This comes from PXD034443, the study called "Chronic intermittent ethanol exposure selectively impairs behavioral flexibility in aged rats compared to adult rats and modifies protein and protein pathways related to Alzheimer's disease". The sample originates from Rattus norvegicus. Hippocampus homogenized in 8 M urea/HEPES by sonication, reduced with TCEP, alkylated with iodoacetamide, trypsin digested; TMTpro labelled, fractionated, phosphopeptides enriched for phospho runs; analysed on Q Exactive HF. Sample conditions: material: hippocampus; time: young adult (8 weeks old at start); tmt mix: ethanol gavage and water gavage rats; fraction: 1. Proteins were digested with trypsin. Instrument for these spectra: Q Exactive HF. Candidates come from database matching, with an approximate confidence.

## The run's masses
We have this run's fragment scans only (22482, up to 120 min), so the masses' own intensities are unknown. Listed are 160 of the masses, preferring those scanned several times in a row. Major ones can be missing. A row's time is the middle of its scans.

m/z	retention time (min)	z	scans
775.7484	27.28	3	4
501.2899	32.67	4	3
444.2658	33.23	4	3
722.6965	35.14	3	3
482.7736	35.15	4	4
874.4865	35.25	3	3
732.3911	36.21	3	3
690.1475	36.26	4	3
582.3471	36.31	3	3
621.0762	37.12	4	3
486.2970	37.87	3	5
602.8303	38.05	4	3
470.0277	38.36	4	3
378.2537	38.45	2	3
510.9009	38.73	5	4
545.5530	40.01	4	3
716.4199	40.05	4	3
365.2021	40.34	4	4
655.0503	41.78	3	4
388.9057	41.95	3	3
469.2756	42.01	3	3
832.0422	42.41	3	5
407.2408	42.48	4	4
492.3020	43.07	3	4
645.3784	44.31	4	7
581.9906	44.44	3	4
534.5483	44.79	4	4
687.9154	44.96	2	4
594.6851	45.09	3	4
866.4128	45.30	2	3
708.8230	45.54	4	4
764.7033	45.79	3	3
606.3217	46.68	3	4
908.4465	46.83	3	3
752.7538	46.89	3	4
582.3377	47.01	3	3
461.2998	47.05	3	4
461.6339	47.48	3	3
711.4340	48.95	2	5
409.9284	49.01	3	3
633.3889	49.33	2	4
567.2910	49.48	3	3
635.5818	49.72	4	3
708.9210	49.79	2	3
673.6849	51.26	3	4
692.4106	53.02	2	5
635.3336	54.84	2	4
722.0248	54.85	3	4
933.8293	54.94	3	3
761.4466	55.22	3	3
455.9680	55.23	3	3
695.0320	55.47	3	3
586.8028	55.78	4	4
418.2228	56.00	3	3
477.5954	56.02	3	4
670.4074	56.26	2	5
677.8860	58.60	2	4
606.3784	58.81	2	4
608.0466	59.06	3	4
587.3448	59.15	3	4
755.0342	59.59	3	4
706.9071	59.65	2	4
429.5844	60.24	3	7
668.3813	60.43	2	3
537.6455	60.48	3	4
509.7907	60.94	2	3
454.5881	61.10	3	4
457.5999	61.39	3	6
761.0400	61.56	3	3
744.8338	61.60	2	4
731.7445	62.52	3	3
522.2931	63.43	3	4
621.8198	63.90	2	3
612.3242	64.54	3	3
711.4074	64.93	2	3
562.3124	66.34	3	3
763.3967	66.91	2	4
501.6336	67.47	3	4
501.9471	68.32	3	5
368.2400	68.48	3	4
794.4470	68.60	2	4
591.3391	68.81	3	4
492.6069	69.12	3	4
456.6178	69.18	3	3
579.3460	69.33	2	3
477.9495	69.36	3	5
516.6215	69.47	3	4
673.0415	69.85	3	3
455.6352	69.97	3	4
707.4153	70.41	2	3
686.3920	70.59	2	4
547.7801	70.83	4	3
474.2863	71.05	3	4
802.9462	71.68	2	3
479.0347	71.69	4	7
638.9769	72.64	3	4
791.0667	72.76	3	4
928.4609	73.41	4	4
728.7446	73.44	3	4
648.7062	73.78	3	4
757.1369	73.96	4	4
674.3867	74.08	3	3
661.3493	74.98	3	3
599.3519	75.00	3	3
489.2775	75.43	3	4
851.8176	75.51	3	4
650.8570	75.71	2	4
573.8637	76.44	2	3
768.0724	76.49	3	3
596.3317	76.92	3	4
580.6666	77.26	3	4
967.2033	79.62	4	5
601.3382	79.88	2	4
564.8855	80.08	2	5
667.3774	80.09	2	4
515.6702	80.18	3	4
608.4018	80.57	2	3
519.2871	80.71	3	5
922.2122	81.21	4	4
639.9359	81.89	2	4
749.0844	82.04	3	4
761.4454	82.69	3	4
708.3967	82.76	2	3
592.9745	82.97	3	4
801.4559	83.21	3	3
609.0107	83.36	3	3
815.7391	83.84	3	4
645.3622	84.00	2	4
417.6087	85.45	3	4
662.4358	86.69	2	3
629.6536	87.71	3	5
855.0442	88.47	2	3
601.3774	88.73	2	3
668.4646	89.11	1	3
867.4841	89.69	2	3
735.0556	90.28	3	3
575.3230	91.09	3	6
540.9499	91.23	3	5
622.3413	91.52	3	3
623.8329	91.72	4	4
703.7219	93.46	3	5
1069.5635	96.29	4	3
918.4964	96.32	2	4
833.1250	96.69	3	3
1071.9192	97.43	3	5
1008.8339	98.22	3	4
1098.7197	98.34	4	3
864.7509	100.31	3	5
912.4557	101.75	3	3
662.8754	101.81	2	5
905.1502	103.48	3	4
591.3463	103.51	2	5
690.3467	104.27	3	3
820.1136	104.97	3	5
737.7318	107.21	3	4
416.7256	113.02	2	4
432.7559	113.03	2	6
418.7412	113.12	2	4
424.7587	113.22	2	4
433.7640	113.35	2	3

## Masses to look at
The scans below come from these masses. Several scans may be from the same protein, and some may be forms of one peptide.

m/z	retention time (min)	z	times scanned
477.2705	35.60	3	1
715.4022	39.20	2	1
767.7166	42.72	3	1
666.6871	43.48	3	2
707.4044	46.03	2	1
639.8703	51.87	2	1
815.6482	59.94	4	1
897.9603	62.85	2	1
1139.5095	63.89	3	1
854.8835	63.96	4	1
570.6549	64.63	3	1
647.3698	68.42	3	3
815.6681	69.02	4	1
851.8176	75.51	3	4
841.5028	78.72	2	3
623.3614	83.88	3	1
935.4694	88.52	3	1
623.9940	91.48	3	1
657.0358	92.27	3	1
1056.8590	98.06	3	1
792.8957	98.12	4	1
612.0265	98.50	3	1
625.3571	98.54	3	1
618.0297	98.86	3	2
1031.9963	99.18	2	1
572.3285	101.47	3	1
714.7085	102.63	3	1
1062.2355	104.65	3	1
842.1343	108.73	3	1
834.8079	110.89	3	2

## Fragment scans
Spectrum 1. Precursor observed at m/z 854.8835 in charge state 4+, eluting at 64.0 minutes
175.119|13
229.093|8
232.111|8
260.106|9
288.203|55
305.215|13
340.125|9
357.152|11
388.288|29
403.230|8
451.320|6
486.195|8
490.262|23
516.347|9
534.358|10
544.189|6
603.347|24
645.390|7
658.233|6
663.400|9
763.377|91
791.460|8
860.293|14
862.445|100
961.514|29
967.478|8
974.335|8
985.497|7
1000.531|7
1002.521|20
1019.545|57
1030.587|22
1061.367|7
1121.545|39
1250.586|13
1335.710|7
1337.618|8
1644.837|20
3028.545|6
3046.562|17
Peptide call: NNQETK(tmtpro)PSDDENSDNSSEC(cam)VVC(cam)LSDLR (secure, 99%)
Source protein: E3 ubiquitin-protein ligase MGRN1 (Mgrn1, Q5XIQ4)
Fragment annotation: {"175.119": "y1", "229.093": "b2", "232.111": "C(cam)V-CO internal", "260.106": "C(cam)V internal", "288.203": "y2", "305.215": "tag ion", "340.125": "b3-NH3", "357.152": "b3", "403.230": "y3", "486.195": "b4", "490.262": "y4", "516.347": "TK(tmtpro)-H2O internal", "534.358": "TK(tmtpro) internal", "544.189": "PSDDE internal", "603.347": "y5", "645.390": "ETK(tmtpro)-H2O internal", "658.233": "PSDDEN internal", "663.400": "ETK(tmtpro) internal", "763.377": "y6", "791.460": "QETK(tmtpro) internal", "862.445": "y7", "961.514": "y8", "1002.521": "b6-NH3", "1019.545": "b6", "1121.545": "y9", "1250.586": "y10", "1337.618": "y11"}

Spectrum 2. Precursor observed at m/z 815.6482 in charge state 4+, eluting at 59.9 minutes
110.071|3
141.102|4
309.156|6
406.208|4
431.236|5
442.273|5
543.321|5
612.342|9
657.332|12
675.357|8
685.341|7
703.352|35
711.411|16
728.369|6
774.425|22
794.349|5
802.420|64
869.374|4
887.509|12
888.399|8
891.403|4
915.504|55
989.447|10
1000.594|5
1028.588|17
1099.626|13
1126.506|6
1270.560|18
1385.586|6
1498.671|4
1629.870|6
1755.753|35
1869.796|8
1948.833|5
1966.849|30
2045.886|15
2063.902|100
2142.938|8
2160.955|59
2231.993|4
Peptide call: (tmtpro)-HTC(cam)VLIAPPPNPC(cam)LDGSHTC(cam)APEGQAR (secure, 99%)
Source protein: Nidogen-2 (Nid2, B5DFC9)
Fragment annotation: {"110.071": "imm. H", "309.156": "PPN internal", "406.208": "PPPN internal", "431.236": "y4", "442.273": "b1", "543.321": "b2", "657.332": "y6", "675.357": "a3", "685.341": "b3-H2O", "703.352": "b3", "728.369": "y7", "774.425": "a4", "802.420": "b4", "869.374": "y16-H2O(2+)", "887.509": "a5", "888.399": "y8", "915.504": "b5", "989.447": "y9", "1000.594": "a6", "1028.588": "b6", "1099.626": "b7", "1126.506": "y10", "1270.560": "y12", "1385.586": "y13", "1498.671": "y14", "1755.753": "y16", "1869.796": "y17", "1948.833": "y18-H2O", "1966.849": "y18", "2045.886": "y19-H2O", "2063.902": "y19", "2142.938": "y20-H2O", "2160.955": "y20", "2231.993": "y21"}

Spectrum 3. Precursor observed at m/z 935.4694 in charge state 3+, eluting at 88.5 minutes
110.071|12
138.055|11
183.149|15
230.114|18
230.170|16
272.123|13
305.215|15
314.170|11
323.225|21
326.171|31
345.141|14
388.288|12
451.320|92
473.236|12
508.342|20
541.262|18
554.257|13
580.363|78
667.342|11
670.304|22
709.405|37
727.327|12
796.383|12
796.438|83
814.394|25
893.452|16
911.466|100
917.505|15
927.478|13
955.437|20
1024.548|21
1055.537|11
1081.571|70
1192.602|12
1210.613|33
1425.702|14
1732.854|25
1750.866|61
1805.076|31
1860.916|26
Peptide call: TQDGVALEIQPLNSQEGLDSEEK(tmtpro) (probable, 90%)
Source protein: Plasma membrane calcium-transporting ATPase 4 (Atp2b4, Q64542)
Fragment annotation: {"230.114": "b2", "272.123": "DGV internal", "305.215": "tag ion", "314.170": "ALE internal", "345.141": "b3", "451.320": "y1", "554.257": "b6-H2O", "580.363": "y2", "667.342": "b7-H2O", "709.405": "y3", "796.383": "b8-H2O", "796.438": "y4", "814.394": "b8", "893.452": "y5-H2O", "911.466": "y5", "927.478": "b9", "1024.548": "y6", "1055.537": "b10", "1081.571": "y7", "1192.602": "y8-H2O", "1210.613": "y8", "1425.702": "y10", "1732.854": "y13-NH3", "1860.916": "y14-NH3"}

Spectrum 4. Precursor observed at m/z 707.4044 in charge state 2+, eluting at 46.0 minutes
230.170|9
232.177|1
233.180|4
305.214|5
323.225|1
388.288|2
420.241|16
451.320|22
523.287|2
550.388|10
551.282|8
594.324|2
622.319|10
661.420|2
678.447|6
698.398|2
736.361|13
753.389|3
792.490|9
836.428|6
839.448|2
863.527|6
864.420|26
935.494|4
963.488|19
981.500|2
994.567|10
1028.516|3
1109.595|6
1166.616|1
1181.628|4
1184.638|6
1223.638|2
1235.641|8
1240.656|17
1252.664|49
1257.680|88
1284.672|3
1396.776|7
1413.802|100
Peptide call: (tmtpro)-DMANQVK(tmtpro) (secure, 99%)
Source protein: Parkinson disease protein 7 homolog (Park7, O88767)
Fragment annotation: {"305.214": "tag ion", "420.241": "b1", "451.320": "y1", "523.287": "a2", "550.388": "y2", "551.282": "b2", "594.324": "a3", "622.319": "b3", "661.420": "y3-NH3", "678.447": "y3", "698.398": "precursor-H2O(2+)", "736.361": "b4", "792.490": "y4", "836.428": "a5", "863.527": "y5", "864.420": "b5", "935.494": "a6", "963.488": "b6", "994.567": "y6", "1413.802": "precursor"}

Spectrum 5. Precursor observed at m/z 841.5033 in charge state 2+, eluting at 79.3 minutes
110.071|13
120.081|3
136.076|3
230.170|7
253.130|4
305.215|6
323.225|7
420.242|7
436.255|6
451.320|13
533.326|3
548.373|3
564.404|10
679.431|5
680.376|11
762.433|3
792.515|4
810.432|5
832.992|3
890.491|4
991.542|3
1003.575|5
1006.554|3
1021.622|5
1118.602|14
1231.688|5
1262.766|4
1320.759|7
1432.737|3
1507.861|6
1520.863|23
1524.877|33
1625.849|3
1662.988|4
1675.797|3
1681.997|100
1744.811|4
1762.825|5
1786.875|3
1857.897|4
Peptide call: (tmtpro)-DLQTQLDLK(tmtpro) (secure, 99%)
Source protein: Golgin subfamily A member 4 (Golga4, Q5U4E6)
Fragment annotation: {"305.215": "tag ion", "420.242": "b1", "451.320": "y1", "533.326": "b2", "564.404": "y2", "679.431": "y3", "762.433": "b4", "792.515": "y4", "832.992": "precursor-NH3(2+)", "890.491": "b5", "1003.575": "b6", "1021.622": "y6", "1118.602": "b7", "1231.688": "b8", "1262.766": "y8", "1681.997": "precursor"}

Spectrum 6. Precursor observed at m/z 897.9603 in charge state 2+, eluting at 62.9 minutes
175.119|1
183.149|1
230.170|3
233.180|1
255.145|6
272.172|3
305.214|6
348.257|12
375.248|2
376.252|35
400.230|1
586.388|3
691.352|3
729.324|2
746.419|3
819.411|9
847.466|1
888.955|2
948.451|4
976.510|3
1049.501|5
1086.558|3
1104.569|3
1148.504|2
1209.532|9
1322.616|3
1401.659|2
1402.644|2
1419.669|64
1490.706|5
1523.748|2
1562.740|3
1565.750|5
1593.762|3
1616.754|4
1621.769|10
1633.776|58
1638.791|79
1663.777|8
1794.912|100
Peptide call: (tmtpro)-APLC(cam)TEQFGSGAPR (secure, 99%)
Source protein: RUS family member 1 (Rusf1, Q499P8)
Fragment annotation: {"175.119": "y1", "255.145": "y2-NH3", "272.172": "y2", "305.214": "tag ion", "348.257": "a1", "376.252": "b1", "400.230": "y4", "586.388": "b3", "691.352": "y7", "729.324": "PLC(cam)TEQ internal", "746.419": "b4", "819.411": "y8", "847.466": "b5", "888.955": "precursor-H2O(2+)", "948.451": "y9", "976.510": "b6", "1049.501": "y10", "1086.558": "b7-H2O", "1104.569": "b7", "1209.532": "y11", "1322.616": "y12", "1401.659": "y13-H2O", "1402.644": "y13-NH3", "1419.669": "y13", "1523.748": "b12", "1794.912": "precursor"}

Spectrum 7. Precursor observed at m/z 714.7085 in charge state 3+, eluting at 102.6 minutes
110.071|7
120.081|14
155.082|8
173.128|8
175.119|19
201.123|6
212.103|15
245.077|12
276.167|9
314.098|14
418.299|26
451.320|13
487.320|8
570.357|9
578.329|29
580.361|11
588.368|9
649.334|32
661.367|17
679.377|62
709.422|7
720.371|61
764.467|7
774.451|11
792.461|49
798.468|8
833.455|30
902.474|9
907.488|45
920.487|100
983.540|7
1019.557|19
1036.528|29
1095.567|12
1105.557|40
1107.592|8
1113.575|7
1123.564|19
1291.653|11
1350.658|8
Peptide call: (tmtpro)-LC(cam)TLDESVSLATMIER (secure, 99%)
Source protein: NIF3-like protein 1 (Nif3l1, Q4V7D6)
Fragment annotation: {"173.128": "SL-CO internal", "175.119": "y1", "201.123": "SL internal", "245.077": "DE internal", "418.299": "b1", "578.329": "b2", "649.334": "y5", "661.367": "b3-H2O", "679.377": "b3", "720.371": "y6", "764.467": "a4", "774.451": "b4-H2O", "792.461": "b4", "833.455": "y7", "902.474": "y8-H2O", "907.488": "b5", "920.487": "y8", "1019.557": "y9", "1036.528": "b6", "1095.567": "a7", "1105.557": "b7-H2O", "1123.564": "b7", "1291.653": "b9-H2O", "1350.658": "y12"}

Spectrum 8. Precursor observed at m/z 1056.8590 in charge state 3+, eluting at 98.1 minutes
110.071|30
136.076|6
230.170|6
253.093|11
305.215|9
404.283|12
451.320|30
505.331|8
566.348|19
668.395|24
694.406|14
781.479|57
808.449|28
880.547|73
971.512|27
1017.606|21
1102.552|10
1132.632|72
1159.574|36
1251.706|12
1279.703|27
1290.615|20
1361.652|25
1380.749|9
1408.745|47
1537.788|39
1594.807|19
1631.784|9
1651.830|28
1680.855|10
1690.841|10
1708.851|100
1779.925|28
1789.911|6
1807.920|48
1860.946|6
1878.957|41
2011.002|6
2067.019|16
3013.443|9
Peptide call: (tmtpro)-VTYLVHDFEEGGGVAMGMYNQDK(tmtpro) (secure, 99%)
Source protein: Isocitrate dehydrogenase [NADP] cytoplasmic (Idh1, P41562)
Fragment annotation: {"110.071": "imm. H", "136.076": "imm. Y", "253.093": "HD internal", "305.215": "tag ion", "404.283": "b1", "451.320": "y1", "505.331": "b2", "566.348": "y2", "668.395": "b3", "694.406": "y3", "781.479": "b4", "808.449": "y4", "880.547": "b5", "971.512": "y5", "1017.606": "b6", "1102.552": "y6", "1132.632": "b7", "1159.574": "y7", "1251.706": "a8", "1279.703": "b8", "1290.615": "y8", "1361.652": "y9", "1380.749": "a9", "1408.745": "b9", "1537.788": "b10", "1594.807": "b11", "1631.784": "y13", "1651.830": "b12", "1680.855": "a13", "1690.841": "b13-H2O", "1708.851": "b13", "1779.925": "a14", "1789.911": "b14-H2O", "1807.920": "b14", "1860.946": "b15-H2O", "1878.957": "b15", "2067.019": "b17"}

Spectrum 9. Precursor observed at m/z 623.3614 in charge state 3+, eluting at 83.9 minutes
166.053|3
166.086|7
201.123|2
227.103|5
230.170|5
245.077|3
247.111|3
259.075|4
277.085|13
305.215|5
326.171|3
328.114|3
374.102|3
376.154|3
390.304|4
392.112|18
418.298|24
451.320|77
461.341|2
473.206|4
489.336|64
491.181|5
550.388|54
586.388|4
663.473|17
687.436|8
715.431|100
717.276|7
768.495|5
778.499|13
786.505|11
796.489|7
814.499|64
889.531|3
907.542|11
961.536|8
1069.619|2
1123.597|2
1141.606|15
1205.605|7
Peptide call: (tmtpro)-LAPEVM(ox)EDLVK(tmtpro) (secure, 99%)
Source protein: Visinin-like protein 1 (Vsnl1, P62762)
Fragment annotation: {"227.103": "PE internal", "245.077": "ED internal", "247.111": "VM(ox) internal", "259.075": "M(ox)E-H2O internal", "277.085": "M(ox)E internal", "305.215": "tag ion", "326.171": "PEV internal", "374.102": "M(ox)ED-H2O internal", "376.154": "EVM(ox) internal", "390.304": "a1", "392.112": "M(ox)ED internal", "418.298": "b1", "451.320": "y1", "461.341": "a2", "473.206": "PEVM(ox) internal", "489.336": "b2", "491.181": "VM(ox)ED internal", "550.388": "y2", "586.388": "b3", "663.473": "y3", "687.436": "a4", "715.431": "b4", "717.276": "PEVM(ox)ED internal", "778.499": "y4", "786.505": "a5", "796.489": "b5-H2O", "814.499": "b5", "889.531": "y5-H2O", "907.542": "y5", "961.536": "b6", "1141.606": "b8-CH4SO", "1205.605": "b8"}

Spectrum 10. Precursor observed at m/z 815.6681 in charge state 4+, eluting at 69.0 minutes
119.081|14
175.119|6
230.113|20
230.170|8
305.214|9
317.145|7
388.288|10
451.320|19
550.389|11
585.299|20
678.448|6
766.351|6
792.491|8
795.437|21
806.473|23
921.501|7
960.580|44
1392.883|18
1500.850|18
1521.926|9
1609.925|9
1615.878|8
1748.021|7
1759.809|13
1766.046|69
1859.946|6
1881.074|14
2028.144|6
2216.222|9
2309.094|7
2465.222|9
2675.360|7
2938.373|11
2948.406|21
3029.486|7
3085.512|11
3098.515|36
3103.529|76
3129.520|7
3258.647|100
Peptide call: (tmtpro)-WC(cam)DK(tmtpro)SDEDDWSK(tmtpro)PLPPSER (probable, 90%)
Source protein: RNA helicase (Ddx3x, D4ADE8)
Fragment annotation: {"175.119": "y1", "305.214": "tag ion", "585.299": "y5", "766.351": "b3", "795.437": "y7", "1500.850": "y10", "1615.878": "y11", "1759.809": "b9", "1859.946": "y13", "2465.222": "b12", "2675.360": "b14"}

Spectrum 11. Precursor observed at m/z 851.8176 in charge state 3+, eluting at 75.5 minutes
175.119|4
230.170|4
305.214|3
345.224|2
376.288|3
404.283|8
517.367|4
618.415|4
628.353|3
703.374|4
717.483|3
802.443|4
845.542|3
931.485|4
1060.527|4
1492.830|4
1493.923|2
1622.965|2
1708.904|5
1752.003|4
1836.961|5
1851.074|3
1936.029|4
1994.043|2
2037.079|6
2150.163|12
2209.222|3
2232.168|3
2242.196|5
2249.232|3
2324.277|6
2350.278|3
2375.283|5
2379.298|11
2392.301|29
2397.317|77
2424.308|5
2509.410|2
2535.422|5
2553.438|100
Peptide call: (tmtpro)-VLTVQSEK(tmtpro)EEVTQEVAR (secure, 99%)
Source protein: Golgin subfamily A member 4 (Golga4, Q5U4E6)
Fragment annotation: {"175.119": "y1", "305.214": "tag ion", "345.224": "y3", "376.288": "a1", "404.283": "b1", "517.367": "b2", "618.415": "b3", "703.374": "y6", "717.483": "b4", "802.443": "y7", "845.542": "b5", "931.485": "y8", "1060.527": "y9", "1492.830": "y10", "1493.923": "b8", "1622.965": "b9", "1708.904": "y12", "1752.003": "b10", "1836.961": "y13", "1851.074": "b11", "1936.029": "y14", "2037.079": "y15", "2150.163": "y16", "2209.222": "b14", "2553.438": "precursor"}

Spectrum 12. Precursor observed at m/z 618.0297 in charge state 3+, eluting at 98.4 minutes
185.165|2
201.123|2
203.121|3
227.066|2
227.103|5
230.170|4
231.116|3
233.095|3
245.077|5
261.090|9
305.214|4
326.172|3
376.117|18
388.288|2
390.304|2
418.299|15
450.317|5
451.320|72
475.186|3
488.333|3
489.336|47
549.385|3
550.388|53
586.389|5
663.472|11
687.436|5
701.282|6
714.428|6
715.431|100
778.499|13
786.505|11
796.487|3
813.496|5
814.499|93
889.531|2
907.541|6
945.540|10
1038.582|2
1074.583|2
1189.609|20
Relative to scan 9, this peptide measures about 16.00 Da lighter. Recurring here: scan 9's b3, b4, b5, y1, y2, y3, y4 and y5. Shifted by that mass: that scan's b6 to 945.540, b8 to 1189.609.
Peptide call: (tmtpro)-LAPEVMEDLVK(tmtpro) (secure, 99%)
Source protein: Visinin-like protein 1 (Vsnl1, P62762)
Fragment annotation: {"203.121": "VM-CO internal", "227.066": "ED-H2O internal", "227.103": "PE internal", "231.116": "VM internal", "233.095": "ME-CO internal", "245.077": "ED internal", "261.090": "ME internal", "305.214": "tag ion", "326.172": "PEV internal", "376.117": "MED internal", "390.304": "a1", "418.299": "b1", "451.320": "y1", "475.186": "VMED internal", "489.336": "b2", "550.388": "y2", "586.389": "b3", "663.472": "y3", "687.436": "a4", "701.282": "PEVMED internal", "715.431": "b4", "778.499": "y4", "786.505": "a5", "796.487": "b5-H2O", "814.499": "b5", "889.531": "y5-H2O", "907.541": "y5", "945.540": "b6", "1038.582": "y6", "1074.583": "b7", "1189.609": "b8"}

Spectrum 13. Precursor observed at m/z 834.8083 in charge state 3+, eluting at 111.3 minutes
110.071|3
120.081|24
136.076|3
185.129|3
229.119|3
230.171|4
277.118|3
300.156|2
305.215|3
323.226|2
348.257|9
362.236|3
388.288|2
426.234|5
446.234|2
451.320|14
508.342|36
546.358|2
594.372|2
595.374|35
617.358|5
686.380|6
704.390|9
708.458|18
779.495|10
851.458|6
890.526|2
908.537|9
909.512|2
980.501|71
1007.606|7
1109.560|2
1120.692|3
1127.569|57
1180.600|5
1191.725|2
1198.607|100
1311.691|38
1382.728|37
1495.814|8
Peptide call: (tmtpro)-GPGTSFEFALAIVEALSGK(tmtpro) (secure, 99%)
Source protein: Parkinson disease protein 7 homolog (Park7, O88767)
Fragment annotation: {"120.081": "imm. F", "185.129": "AL internal", "229.119": "VE internal", "277.118": "FE internal", "300.156": "VEA internal", "305.215": "tag ion", "362.236": "b1", "451.320": "y1", "508.342": "y2", "595.374": "y3", "617.358": "b4", "686.380": "b5-H2O", "704.390": "b5", "708.458": "y4", "779.495": "y5", "851.458": "b6", "890.526": "y6-H2O", "908.537": "y6", "980.501": "b7", "1007.606": "y7", "1109.560": "b8-H2O", "1120.692": "y8", "1127.569": "b8", "1180.600": "b9-H2O", "1191.725": "y9", "1198.607": "b9", "1311.691": "b10", "1382.728": "b11", "1495.814": "b12"}

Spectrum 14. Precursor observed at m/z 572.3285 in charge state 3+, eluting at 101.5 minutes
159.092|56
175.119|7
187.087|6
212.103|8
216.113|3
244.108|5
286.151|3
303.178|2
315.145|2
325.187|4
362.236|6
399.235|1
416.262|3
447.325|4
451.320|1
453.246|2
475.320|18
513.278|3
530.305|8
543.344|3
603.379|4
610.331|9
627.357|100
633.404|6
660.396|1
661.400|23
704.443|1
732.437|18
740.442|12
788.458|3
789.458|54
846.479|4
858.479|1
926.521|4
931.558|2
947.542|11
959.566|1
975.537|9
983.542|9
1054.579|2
Peptide call: (tmtpro)-GLWAGWIPNIQR (secure, 99%)
Source protein: Mitochondrial uncoupling protein 4 (Slc25a27, Q9EPH5)
Fragment annotation: {"159.092": "imm. W", "175.119": "y1", "212.103": "PN internal", "216.113": "GW-CO internal", "244.108": "GW internal", "286.151": "y2-NH3", "303.178": "y2", "315.145": "WAG internal", "325.187": "IPN internal", "362.236": "b1", "399.235": "y3-NH3", "416.262": "y3", "447.325": "a2", "453.246": "PNIQ internal", "475.320": "b2", "513.278": "y4-NH3", "530.305": "y4", "610.331": "y5-NH3", "627.357": "y5", "633.404": "a3", "661.400": "b3", "704.443": "a4", "732.437": "b4", "740.442": "y6", "789.458": "b5", "926.521": "y7", "947.542": "a6", "975.537": "b6", "983.542": "y8", "1054.579": "y9"}

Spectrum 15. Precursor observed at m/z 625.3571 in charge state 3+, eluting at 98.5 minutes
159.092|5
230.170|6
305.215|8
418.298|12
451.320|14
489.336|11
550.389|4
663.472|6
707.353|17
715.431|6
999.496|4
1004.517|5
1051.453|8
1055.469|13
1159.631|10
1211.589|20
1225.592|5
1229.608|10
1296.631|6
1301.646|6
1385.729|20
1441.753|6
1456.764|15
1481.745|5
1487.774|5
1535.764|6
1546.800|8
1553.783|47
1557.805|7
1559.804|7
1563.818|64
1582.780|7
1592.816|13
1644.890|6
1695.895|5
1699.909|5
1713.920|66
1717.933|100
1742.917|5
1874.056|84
Compared with scan 12, the neutral mass is about 21.98 Da heavier. The peaks in common include that scan's b1, b2, b4, y1, y2 and y3. Shifted by that mass: scan 12's b8 to 1211.589.
Peptide call: (tmtpro)-LAPEVMEDLVK(tmtpro) plus a sodium ion in place of a proton (+21.982 Da), site not determined (probable, 90%)
Source protein: Visinin-like protein 1 (Vsnl1, P62762)
Fragment annotation: {"305.215": "tag ion", "418.298": "b1", "451.320": "y1", "489.336": "b2", "550.389": "y2", "663.472": "y3", "715.431": "b4", "1159.631": "y7", "1211.589": "b8", "1385.729": "y9", "1456.764": "y10", "1874.056": "precursor"}

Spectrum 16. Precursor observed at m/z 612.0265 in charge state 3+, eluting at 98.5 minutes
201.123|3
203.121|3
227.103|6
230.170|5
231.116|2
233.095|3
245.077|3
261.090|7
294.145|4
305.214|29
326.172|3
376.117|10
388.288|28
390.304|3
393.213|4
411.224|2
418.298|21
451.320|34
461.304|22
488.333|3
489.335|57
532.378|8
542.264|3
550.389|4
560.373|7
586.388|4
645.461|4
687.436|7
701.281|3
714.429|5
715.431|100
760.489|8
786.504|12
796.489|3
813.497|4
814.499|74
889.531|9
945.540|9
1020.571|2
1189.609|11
Peptide call: not identified

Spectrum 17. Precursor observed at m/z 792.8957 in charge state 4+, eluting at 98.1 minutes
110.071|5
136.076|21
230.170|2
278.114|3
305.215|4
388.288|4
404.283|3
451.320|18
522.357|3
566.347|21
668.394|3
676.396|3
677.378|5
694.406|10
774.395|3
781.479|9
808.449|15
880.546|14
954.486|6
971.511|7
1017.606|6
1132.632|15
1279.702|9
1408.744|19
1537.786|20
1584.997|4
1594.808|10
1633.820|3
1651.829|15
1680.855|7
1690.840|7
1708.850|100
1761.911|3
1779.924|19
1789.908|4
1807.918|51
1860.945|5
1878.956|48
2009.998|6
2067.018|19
Same neutral mass as scan 8, at another charge and at about the same time. The peaks in common include that scan's b14, b15, b17, y1, y2, y3, y4 and y5.
Peptide call: (tmtpro)-VTYLVHDFEEGGGVAMGMYNQDK(tmtpro) (secure, 99%)
Source protein: Isocitrate dehydrogenase [NADP] cytoplasmic (Idh1, P41562)
Fragment annotation: {"110.071": "imm. H", "136.076": "imm. Y", "278.114": "YN internal", "305.215": "tag ion", "404.283": "b1", "451.320": "y1", "566.347": "y2", "668.394": "b3", "676.396": "y3-H2O", "677.378": "y3-NH3", "694.406": "y3", "781.479": "b4", "808.449": "y4", "880.546": "b5", "954.486": "y5-NH3", "971.511": "y5", "1017.606": "b6", "1132.632": "b7", "1279.702": "b8", "1408.744": "b9", "1537.786": "b10", "1594.808": "b11", "1633.820": "b12-H2O", "1651.829": "b12", "1680.855": "a13", "1690.840": "b13-H2O", "1708.850": "b13", "1779.924": "a14", "1789.908": "b14-H2O", "1807.918": "b14", "1860.945": "b15-H2O", "1878.956": "b15", "2009.998": "b16", "2067.018": "b17"}

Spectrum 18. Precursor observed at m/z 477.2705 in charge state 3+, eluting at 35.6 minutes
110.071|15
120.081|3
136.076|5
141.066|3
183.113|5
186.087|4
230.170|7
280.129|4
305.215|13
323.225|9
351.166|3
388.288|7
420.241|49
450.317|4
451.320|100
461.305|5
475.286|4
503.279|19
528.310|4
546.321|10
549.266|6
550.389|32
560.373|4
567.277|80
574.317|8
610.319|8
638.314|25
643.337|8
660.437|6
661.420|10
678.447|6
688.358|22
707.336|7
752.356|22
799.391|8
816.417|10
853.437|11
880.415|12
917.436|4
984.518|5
Compared with scan 4, the neutral mass is about 16.00 Da heavier. Shared peaks include scan 4's b1, y1, y2 and y3. Moved by the same mass: scan 4's b2 to 567.277, b3 to 638.314, b4 to 752.356, b5 to 880.415.
Peptide call: (tmtpro)-DM(ox)ANQVK(tmtpro) (secure, 99%)
Source protein: Parkinson disease protein 7 homolog (Park7, O88767)
Fragment annotation: {"186.087": "AN internal", "305.215": "tag ion", "420.241": "b1", "451.320": "y1", "503.279": "b2-CH4SO", "549.266": "b2-H2O", "550.389": "y2", "567.277": "b2", "574.317": "b3-CH4SO", "610.319": "a3", "638.314": "b3", "660.437": "y3-H2O", "661.420": "y3-NH3", "678.447": "y3", "688.358": "b4-CH4SO", "752.356": "b4", "816.417": "b5-CH4SO", "880.415": "b5"}

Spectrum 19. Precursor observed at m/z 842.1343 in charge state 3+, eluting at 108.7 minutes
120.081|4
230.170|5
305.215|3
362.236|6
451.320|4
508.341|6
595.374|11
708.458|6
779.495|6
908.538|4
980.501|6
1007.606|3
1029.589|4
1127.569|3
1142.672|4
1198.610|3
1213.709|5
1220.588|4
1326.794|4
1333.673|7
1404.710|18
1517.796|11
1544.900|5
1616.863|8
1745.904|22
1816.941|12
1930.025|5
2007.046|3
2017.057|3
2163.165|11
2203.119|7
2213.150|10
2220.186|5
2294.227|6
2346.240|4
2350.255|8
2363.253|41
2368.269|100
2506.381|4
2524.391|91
Peptide call: unassigned

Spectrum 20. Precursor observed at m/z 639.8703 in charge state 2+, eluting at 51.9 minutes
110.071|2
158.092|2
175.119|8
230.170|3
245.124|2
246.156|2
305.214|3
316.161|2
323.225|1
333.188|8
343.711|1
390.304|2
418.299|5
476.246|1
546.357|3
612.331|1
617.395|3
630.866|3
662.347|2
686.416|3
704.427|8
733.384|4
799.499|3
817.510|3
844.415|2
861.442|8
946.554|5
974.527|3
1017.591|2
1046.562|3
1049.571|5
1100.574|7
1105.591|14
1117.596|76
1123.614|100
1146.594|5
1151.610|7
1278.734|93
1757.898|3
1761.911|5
Peptide call: (tmtpro)-LQASIEASR (secure, 99%)
Source protein: Inverted formin 2 (Inf2, A0ABK0LVR6)
Fragment annotation: {"158.092": "y1-NH3", "175.119": "y1", "245.124": "y2-NH3", "305.214": "tag ion", "316.161": "y3-NH3", "333.188": "y3", "390.304": "a1", "418.299": "b1", "546.357": "b2", "617.395": "b3", "630.866": "precursor-H2O(2+)", "662.347": "y6", "686.416": "b4-H2O", "704.427": "b4", "733.384": "y7", "799.499": "b5-H2O", "817.510": "b5", "844.415": "y8-NH3", "861.442": "y8", "946.554": "b6", "1017.591": "b7", "1278.734": "precursor"}

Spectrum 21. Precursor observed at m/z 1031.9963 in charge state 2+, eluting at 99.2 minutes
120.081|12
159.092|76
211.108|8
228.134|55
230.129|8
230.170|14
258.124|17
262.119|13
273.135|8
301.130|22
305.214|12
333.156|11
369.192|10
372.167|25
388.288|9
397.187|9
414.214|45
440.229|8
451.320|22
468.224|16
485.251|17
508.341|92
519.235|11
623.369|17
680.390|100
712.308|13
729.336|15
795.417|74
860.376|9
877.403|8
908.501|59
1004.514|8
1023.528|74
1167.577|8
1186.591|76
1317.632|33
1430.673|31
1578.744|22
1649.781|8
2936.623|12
Peptide call: LNWAFNMYDLDGDGK(tmtpro) (secure, 99%)
Source protein: Visinin-like protein 1 (Vsnl1, P62762)
Fragment annotation: {"120.081": "imm. F", "159.092": "imm. W", "211.108": "b2-NH3", "228.134": "b2", "230.129": "WA-CO internal", "258.124": "WA internal", "262.119": "FN internal", "273.135": "NW-CO internal", "301.130": "NW internal", "305.214": "tag ion", "333.156": "AFN internal", "372.167": "NWA internal", "397.187": "b3-NH3", "414.214": "b3", "451.320": "y1", "468.224": "b4-NH3", "485.251": "b4", "508.341": "y2", "519.235": "NWAF internal", "623.369": "y3", "680.390": "y4", "729.336": "b6-NH3", "795.417": "y5", "860.376": "b7-NH3", "877.403": "b7", "908.501": "y6", "1023.528": "y7", "1186.591": "y8", "1317.632": "y9", "1578.744": "y11", "1649.781": "y12"}

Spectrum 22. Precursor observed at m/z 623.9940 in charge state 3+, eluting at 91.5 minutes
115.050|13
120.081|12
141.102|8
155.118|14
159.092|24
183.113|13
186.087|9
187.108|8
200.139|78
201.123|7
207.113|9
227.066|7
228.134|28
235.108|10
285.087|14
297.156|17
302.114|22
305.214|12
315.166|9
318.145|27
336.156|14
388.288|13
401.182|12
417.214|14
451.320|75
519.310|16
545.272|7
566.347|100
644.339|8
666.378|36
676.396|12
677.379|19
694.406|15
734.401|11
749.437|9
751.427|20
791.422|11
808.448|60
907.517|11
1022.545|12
Peptide call: NISFTVWDVGGQDK(tmtpro) (secure, 99%)
Source protein: ADP-ribosylation factor 1 (Arf1, P84079) (or a close relative)
Fragment annotation: {"115.050": "GG internal", "120.081": "imm. F", "159.092": "imm. W", "183.113": "IS-H2O internal", "186.087": "GQ internal", "200.139": "a2", "201.123": "IS internal", "207.113": "SF-CO internal", "228.134": "b2", "235.108": "SF internal", "297.156": "b3-H2O", "302.114": "WD internal", "305.214": "tag ion", "315.166": "b3", "318.145": "SFT-H2O internal", "336.156": "SFT internal", "401.182": "VWD internal", "451.320": "y1", "545.272": "b5-H2O", "566.347": "y2", "644.339": "b6-H2O", "676.396": "y3-H2O", "677.379": "y3-NH3", "694.406": "y3", "734.401": "y4-NH3", "751.427": "y4", "791.422": "y5-NH3", "808.448": "y5", "907.517": "y6", "1022.545": "y7"}

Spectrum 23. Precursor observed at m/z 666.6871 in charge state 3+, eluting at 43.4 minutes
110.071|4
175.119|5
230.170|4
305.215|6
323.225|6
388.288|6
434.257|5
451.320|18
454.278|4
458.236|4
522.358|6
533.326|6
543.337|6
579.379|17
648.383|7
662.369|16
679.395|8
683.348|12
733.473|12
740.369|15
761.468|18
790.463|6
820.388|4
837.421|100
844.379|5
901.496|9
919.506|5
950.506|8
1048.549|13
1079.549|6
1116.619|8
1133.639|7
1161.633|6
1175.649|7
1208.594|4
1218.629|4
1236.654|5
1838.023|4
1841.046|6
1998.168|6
Peptide call: EVEK(tmtpro)EELPGPQGPER (secure, 99%)
Source protein: NudC domain containing 3 (Nudcd3, A0A8I6A4I4)
Fragment annotation: {"175.119": "y1", "305.215": "tag ion", "458.236": "y4", "683.348": "y6", "740.369": "y7", "790.463": "b4", "820.388": "y8-NH3", "837.421": "y8", "901.496": "b5-H2O", "919.506": "b5", "950.506": "y9", "1048.549": "b6", "1079.549": "y10", "1133.639": "a7", "1161.633": "b7", "1208.594": "y11"}

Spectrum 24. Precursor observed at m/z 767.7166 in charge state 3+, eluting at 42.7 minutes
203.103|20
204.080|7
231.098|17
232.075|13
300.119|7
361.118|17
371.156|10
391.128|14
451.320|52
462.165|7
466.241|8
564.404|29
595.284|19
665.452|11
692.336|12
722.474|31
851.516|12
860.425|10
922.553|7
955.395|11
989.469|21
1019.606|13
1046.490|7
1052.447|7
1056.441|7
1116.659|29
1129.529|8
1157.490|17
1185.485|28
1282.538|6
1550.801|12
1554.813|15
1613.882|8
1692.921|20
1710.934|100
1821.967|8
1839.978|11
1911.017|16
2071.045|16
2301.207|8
Peptide call: TEC(cam)AEPPRDEPPAEGTLK(tmtpro) (secure, 99%)
Source protein: Serine/threonine-protein phosphatase 5 (Ppp5c, P53042)
Fragment annotation: {"203.103": "a2", "204.080": "C(cam)A-CO internal", "231.098": "b2", "232.075": "C(cam)A internal", "361.118": "EC(cam)A internal", "391.128": "b3", "451.320": "y1", "462.165": "b4", "466.241": "PPRD internal", "564.404": "y2", "595.284": "PPRDE internal", "665.452": "y3", "692.336": "PPRDEP internal", "722.474": "y4", "851.516": "y5", "922.553": "y6", "1019.606": "y7", "1056.441": "b9", "1116.659": "y8", "1157.490": "a10", "1185.485": "b10", "1282.538": "b11", "1613.882": "y12", "1692.921": "y13-H2O", "1710.934": "y13", "1821.967": "y14-H2O", "1839.978": "y14", "1911.017": "y15", "2071.045": "y16"}

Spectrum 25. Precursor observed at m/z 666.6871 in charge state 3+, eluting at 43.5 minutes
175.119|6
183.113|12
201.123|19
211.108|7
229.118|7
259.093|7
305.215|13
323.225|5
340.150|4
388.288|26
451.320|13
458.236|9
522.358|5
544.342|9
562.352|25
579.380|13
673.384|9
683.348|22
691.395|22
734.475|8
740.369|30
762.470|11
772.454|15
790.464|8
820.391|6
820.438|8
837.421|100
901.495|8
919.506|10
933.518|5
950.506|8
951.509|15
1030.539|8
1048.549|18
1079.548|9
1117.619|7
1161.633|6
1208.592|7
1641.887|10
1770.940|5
The same precursor as scan 23 and at about the same time. The peaks in common include that scan's y1, y4, y6, y7, y8, y9, y10 and y11.
Peptide call: EVEK(tmtpro)EELPGPQGPER (secure, 99%)
Source protein: NudC domain containing 3 (Nudcd3, A0A8I6A4I4)
Fragment annotation: {"175.119": "y1", "201.123": "a2", "211.108": "b2-H2O", "229.118": "b2", "259.093": "EE internal", "305.215": "tag ion", "340.150": "b3-H2O", "458.236": "y4", "544.342": "EK(tmtpro)-H2O internal", "562.352": "EK(tmtpro) internal", "673.384": "EK(tmtpro)E-H2O internal", "683.348": "y6", "691.395": "EK(tmtpro)E internal", "740.369": "y7", "762.470": "a4", "772.454": "b4-H2O", "790.464": "b4", "820.391": "y8-NH3", "820.438": "EK(tmtpro)EE internal", "837.421": "y8", "901.495": "b5-H2O", "919.506": "b5", "950.506": "y9", "1030.539": "b6-H2O", "1048.549": "b6", "1079.548": "y10", "1161.633": "b7", "1208.592": "y11"}

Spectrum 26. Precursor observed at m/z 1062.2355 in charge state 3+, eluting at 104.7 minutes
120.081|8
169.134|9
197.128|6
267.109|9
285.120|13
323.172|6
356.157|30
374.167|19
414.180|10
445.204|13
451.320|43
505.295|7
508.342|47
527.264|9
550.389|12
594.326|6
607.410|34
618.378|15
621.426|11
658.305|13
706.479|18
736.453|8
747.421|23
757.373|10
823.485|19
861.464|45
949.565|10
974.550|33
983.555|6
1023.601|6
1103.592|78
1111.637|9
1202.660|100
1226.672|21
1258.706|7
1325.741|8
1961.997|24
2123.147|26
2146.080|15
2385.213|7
Peptide call: (tmtpro)-EALENIEVPVGC(cam)LMVYNNEVVGK(tmtpro) (secure, 99%)
Source protein: tRNA-specific adenosine deaminase 2 (Adat2, B0BMY9)
Fragment annotation: {"169.134": "VP-CO internal", "197.128": "VP internal", "414.180": "PVGC(cam) internal", "451.320": "y1", "505.295": "b2", "508.342": "y2", "527.264": "PVGC(cam)L internal", "607.410": "y3", "618.378": "b3", "658.305": "PVGC(cam)LM internal", "706.479": "y4", "747.421": "b4", "861.464": "b5", "949.565": "y6", "974.550": "b6", "1103.592": "b7", "1202.660": "b8", "1226.672": "y8", "1325.741": "y9"}

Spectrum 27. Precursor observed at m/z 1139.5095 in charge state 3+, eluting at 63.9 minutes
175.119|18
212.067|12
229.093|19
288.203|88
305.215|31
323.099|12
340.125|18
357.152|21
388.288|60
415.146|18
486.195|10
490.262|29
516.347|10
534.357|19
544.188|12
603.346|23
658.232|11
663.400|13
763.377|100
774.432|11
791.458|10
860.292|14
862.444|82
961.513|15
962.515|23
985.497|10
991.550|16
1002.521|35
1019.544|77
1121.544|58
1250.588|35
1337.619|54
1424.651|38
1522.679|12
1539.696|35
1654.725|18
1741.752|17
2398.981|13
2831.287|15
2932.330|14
The same neutral mass as scan 1, in a different charge state and at about the same time. Shared peaks include that scan's y4, y5, y6, y7, y8, y9, y10 and y11.
Peptide call: NNQETK(tmtpro)PSDDENSDNSSEC(cam)VVC(cam)LSDLR (secure, 99%)
Source protein: E3 ubiquitin-protein ligase MGRN1 (Mgrn1, Q5XIQ4)
Fragment annotation: {"175.119": "y1", "212.067": "b2-NH3", "229.093": "b2", "288.203": "y2", "305.215": "tag ion", "340.125": "b3-NH3", "357.152": "b3", "415.146": "PSDD internal", "486.195": "b4", "490.262": "y4", "516.347": "TK(tmtpro)-H2O internal", "534.357": "TK(tmtpro) internal", "544.188": "PSDDE internal", "603.346": "y5", "658.232": "PSDDEN internal", "663.400": "ETK(tmtpro) internal", "763.377": "y6", "791.458": "QETK(tmtpro) internal", "862.444": "y7", "961.513": "y8", "991.550": "a6", "1002.521": "b6-NH3", "1019.544": "b6", "1121.544": "y9", "1250.588": "y10", "1337.619": "y11", "1424.651": "y12"}

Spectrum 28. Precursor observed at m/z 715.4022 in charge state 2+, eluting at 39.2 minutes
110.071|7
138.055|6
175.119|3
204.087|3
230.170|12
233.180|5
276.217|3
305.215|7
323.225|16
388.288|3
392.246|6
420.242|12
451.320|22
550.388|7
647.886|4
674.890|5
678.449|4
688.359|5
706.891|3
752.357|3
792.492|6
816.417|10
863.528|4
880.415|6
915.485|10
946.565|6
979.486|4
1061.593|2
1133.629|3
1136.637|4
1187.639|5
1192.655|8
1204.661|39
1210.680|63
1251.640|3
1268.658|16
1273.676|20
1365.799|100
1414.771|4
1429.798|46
The same neutral mass as scan 18, at another charge, but 4 min later. Recurring here: that scan's b1, b4, b5, y1, y2 and y3.
Peptide call: (tmtpro)-DM(ox)ANQVK(tmtpro) (secure, 99%)
Source protein: Parkinson disease protein 7 homolog (Park7, O88767)
Fragment annotation: {"305.215": "tag ion", "392.246": "a1", "420.242": "b1", "451.320": "y1", "550.388": "y2", "678.449": "y3", "688.359": "b4-CH4SO", "706.891": "precursor-NH3(2+)", "752.357": "b4", "792.492": "y4", "816.417": "b5-CH4SO", "863.528": "y5", "880.415": "b5", "915.485": "b6-CH4SO", "946.565": "y6-CH4SO", "979.486": "b6", "1429.798": "precursor"}

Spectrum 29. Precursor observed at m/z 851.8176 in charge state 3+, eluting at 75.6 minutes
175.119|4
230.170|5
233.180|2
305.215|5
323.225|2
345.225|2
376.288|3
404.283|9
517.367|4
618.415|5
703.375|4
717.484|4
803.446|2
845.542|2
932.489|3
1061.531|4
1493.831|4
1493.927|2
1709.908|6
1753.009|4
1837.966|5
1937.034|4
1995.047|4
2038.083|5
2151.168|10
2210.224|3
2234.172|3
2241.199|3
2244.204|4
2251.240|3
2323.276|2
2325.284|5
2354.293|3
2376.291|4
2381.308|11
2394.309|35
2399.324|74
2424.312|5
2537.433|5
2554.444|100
Same precursor as scan 11 and at about the same time. Shared peaks include scan 11's b2, b3, b4, b5, b8, y1, y3 and y6.
Peptide call: (tmtpro)-VLTVQSEK(tmtpro)EEVTQEVAR (probable, 90%)
Source protein: Golgin subfamily A member 4 (Golga4, Q5U4E6)
Fragment annotation: {"175.119": "y1", "305.215": "tag ion", "345.225": "y3", "376.288": "a1", "404.283": "b1", "517.367": "b2", "618.415": "b3", "703.375": "y6", "717.484": "b4", "845.542": "b5", "1493.927": "b8"}

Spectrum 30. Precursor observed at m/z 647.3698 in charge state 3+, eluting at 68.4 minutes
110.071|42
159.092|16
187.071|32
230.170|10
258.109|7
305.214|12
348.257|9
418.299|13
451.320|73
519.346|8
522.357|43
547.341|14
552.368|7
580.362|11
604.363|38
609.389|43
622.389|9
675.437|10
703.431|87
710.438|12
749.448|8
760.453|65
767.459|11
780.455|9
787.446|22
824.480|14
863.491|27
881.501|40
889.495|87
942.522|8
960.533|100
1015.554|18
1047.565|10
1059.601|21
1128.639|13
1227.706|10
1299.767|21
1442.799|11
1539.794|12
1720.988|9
Peptide call: (tmtpro)-LEGVGEAVGGGTSAK(tmtpro) (secure, 99%)
Source protein: Golgin subfamily A member 4 (Golga4, Q5U4E6)
Fragment annotation: {"187.071": "EG internal", "258.109": "GEA internal", "305.214": "tag ion", "418.299": "b1", "451.320": "y1", "519.346": "a2", "522.357": "y2", "547.341": "b2", "604.363": "b3", "609.389": "y3", "675.437": "a4", "703.431": "b4", "710.438": "y4", "749.448": "y5-H2O", "760.453": "b5", "767.459": "y5", "824.480": "y6", "863.491": "y7-H2O", "881.501": "y7", "889.495": "b6", "942.522": "b7-H2O", "960.533": "b7", "1059.601": "b8"}

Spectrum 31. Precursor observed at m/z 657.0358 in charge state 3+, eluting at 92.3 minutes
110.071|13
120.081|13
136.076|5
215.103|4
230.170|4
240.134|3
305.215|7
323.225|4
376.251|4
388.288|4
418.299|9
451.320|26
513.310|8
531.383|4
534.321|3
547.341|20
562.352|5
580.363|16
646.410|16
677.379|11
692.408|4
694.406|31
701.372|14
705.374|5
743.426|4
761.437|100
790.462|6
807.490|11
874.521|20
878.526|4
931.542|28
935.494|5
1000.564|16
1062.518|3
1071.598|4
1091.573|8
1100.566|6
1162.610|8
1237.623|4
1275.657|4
Peptide call: (tmtpro)-LEVDLGC(cam)ALNEK(tmtpro) (secure, 99%)
Source protein: Golgin subfamily A member 4 (Golga4, Q5U4E6)
Fragment annotation: {"215.103": "VD internal", "305.215": "tag ion", "418.299": "b1", "451.320": "y1", "547.341": "b2", "562.352": "y2-H2O", "580.363": "y2", "646.410": "b3", "677.379": "y3-NH3", "694.406": "y3", "743.426": "b4-H2O", "761.437": "b4", "790.462": "y4-NH3", "807.490": "y4", "874.521": "b5", "878.526": "y5", "931.542": "b6", "1091.573": "b7", "1162.610": "b8"}

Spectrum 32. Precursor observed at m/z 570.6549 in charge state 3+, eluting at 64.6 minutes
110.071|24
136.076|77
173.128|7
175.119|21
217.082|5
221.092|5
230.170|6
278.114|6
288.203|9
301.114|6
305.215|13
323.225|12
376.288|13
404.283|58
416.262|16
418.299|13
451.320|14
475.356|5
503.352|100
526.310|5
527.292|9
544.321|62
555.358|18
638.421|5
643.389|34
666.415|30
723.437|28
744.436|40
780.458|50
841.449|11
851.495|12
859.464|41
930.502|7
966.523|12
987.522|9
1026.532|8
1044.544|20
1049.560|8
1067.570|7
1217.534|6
Peptide call: (tmtpro)-VVYGGADTVQQIR (secure, 99%)
Source protein: a variant or close relative of RNA helicase (Ddx3x, D4ADE8)
Fragment annotation: {"136.076": "imm. Y", "175.119": "y1", "217.082": "DT internal", "221.092": "YG internal", "278.114": "YGG internal", "288.203": "y2", "301.114": "GGAD internal", "305.215": "tag ion", "376.288": "a1", "404.283": "b1", "416.262": "y3", "475.356": "a2", "503.352": "b2", "526.310": "y4-H2O", "527.292": "y4-NH3", "544.321": "y4", "638.421": "a3", "643.389": "y5", "666.415": "b3", "723.437": "b4", "744.436": "y6", "780.458": "b5", "841.449": "y7-H2O", "851.495": "b6", "859.464": "y7", "930.502": "y8", "966.523": "b7", "987.522": "y9", "1026.532": "y10-H2O", "1044.544": "y10", "1049.560": "b8-H2O", "1067.570": "b8"}

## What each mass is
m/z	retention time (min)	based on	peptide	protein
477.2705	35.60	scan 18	(tmtpro)-DM(ox)ANQVK(tmtpro)	Park7
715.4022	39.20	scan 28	(tmtpro)-DM(ox)ANQVK(tmtpro)	Park7
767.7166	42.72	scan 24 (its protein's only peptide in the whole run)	TEC(cam)AEPPRDEPPAEGTLK(tmtpro)	Ppp5c (rests on one peptide)
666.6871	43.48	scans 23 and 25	EVEK(tmtpro)EELPGPQGPER	Nudcd3
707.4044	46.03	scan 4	(tmtpro)-DMANQVK(tmtpro)	Park7
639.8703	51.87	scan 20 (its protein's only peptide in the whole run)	(tmtpro)-LQASIEASR	Inf2 (rests on one peptide)
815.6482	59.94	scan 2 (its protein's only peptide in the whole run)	(tmtpro)-HTC(cam)VLIAPPPNPC(cam)LDGSHTC(cam)APEGQAR	Nid2 (rests on one peptide)
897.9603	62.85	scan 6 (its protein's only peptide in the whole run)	(tmtpro)-APLC(cam)TEQFGSGAPR	Rusf1 (rests on one peptide)
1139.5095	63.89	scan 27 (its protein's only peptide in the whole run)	NNQETK(tmtpro)PSDDENSDNSSEC(cam)VVC(cam)LSDLR	Mgrn1 (rests on one peptide)
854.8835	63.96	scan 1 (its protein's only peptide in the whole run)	NNQETK(tmtpro)PSDDENSDNSSEC(cam)VVC(cam)LSDLR	Mgrn1 (rests on one peptide)
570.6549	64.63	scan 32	(tmtpro)-VVYGGADTVQQIR	a variant or close relative of Ddx3x
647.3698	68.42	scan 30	(tmtpro)-LEGVGEAVGGGTSAK(tmtpro)	Golga4
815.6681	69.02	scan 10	(tmtpro)-WC(cam)DK(tmtpro)SDEDDWSK(tmtpro)PLPPSER	Ddx3x
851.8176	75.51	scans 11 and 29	(tmtpro)-VLTVQSEK(tmtpro)EEVTQEVAR	Golga4
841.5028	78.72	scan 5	(tmtpro)-DLQTQLDLK(tmtpro)	Golga4
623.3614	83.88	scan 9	(tmtpro)-LAPEVM(ox)EDLVK(tmtpro)	Vsnl1
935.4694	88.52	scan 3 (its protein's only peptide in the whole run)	TQDGVALEIQPLNSQEGLDSEEK(tmtpro)	Atp2b4 (rests on one peptide)
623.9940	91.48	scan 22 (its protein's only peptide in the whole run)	NISFTVWDVGGQDK(tmtpro)	Arf1 (or a close relative) (rests on one peptide)
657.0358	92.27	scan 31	(tmtpro)-LEVDLGC(cam)ALNEK(tmtpro)	Golga4
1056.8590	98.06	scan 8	(tmtpro)-VTYLVHDFEEGGGVAMGMYNQDK(tmtpro)	Idh1
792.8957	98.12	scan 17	(tmtpro)-VTYLVHDFEEGGGVAMGMYNQDK(tmtpro)	Idh1
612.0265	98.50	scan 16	unassigned	-
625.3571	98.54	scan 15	(tmtpro)-LAPEVMEDLVK(tmtpro) + a sodium ion in place of a proton (+21.982 Da) (site open)	Vsnl1
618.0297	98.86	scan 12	(tmtpro)-LAPEVMEDLVK(tmtpro)	Vsnl1
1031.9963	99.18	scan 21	LNWAFNMYDLDGDGK(tmtpro)	Vsnl1
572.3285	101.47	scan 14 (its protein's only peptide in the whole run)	(tmtpro)-GLWAGWIPNIQR	Slc25a27 (rests on one peptide)
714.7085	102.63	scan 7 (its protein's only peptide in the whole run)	(tmtpro)-LC(cam)TLDESVSLATMIER	Nif3l1 (rests on one peptide)
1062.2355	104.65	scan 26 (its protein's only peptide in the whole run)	(tmtpro)-EALENIEVPVGC(cam)LMVYNNEVVGK(tmtpro)	Adat2 (rests on one peptide)
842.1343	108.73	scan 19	unassigned	-
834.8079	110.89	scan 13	(tmtpro)-GPGTSFEFALAIVEALSGK(tmtpro)	Park7

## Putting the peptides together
- Scans 4, 13, 18 and 28: 2 peptides of Parkinson disease protein 7 homolog (Park7, O88767). These scans cover residues 157-182 of its 189 residues.
- Scans 5, 11, 29, 30 and 31: 4 peptides of Golgin subfamily A member 4 (Golga4, Q5U4E6). These scans cover residues 312-326, 1121-1137, 1180-1191 and 1503-1511 of its 2259 residues.
- Scans 9, 12, 15 and 21: 2 peptides of Visinin-like protein 1 (Vsnl1, P62762). These scans cover residues 8-18 and 101-115 of its 191 residues.
- Scans 10 and 32: 2 peptides of RNA helicase (Ddx3x, D4ADE8) or of its close relatives.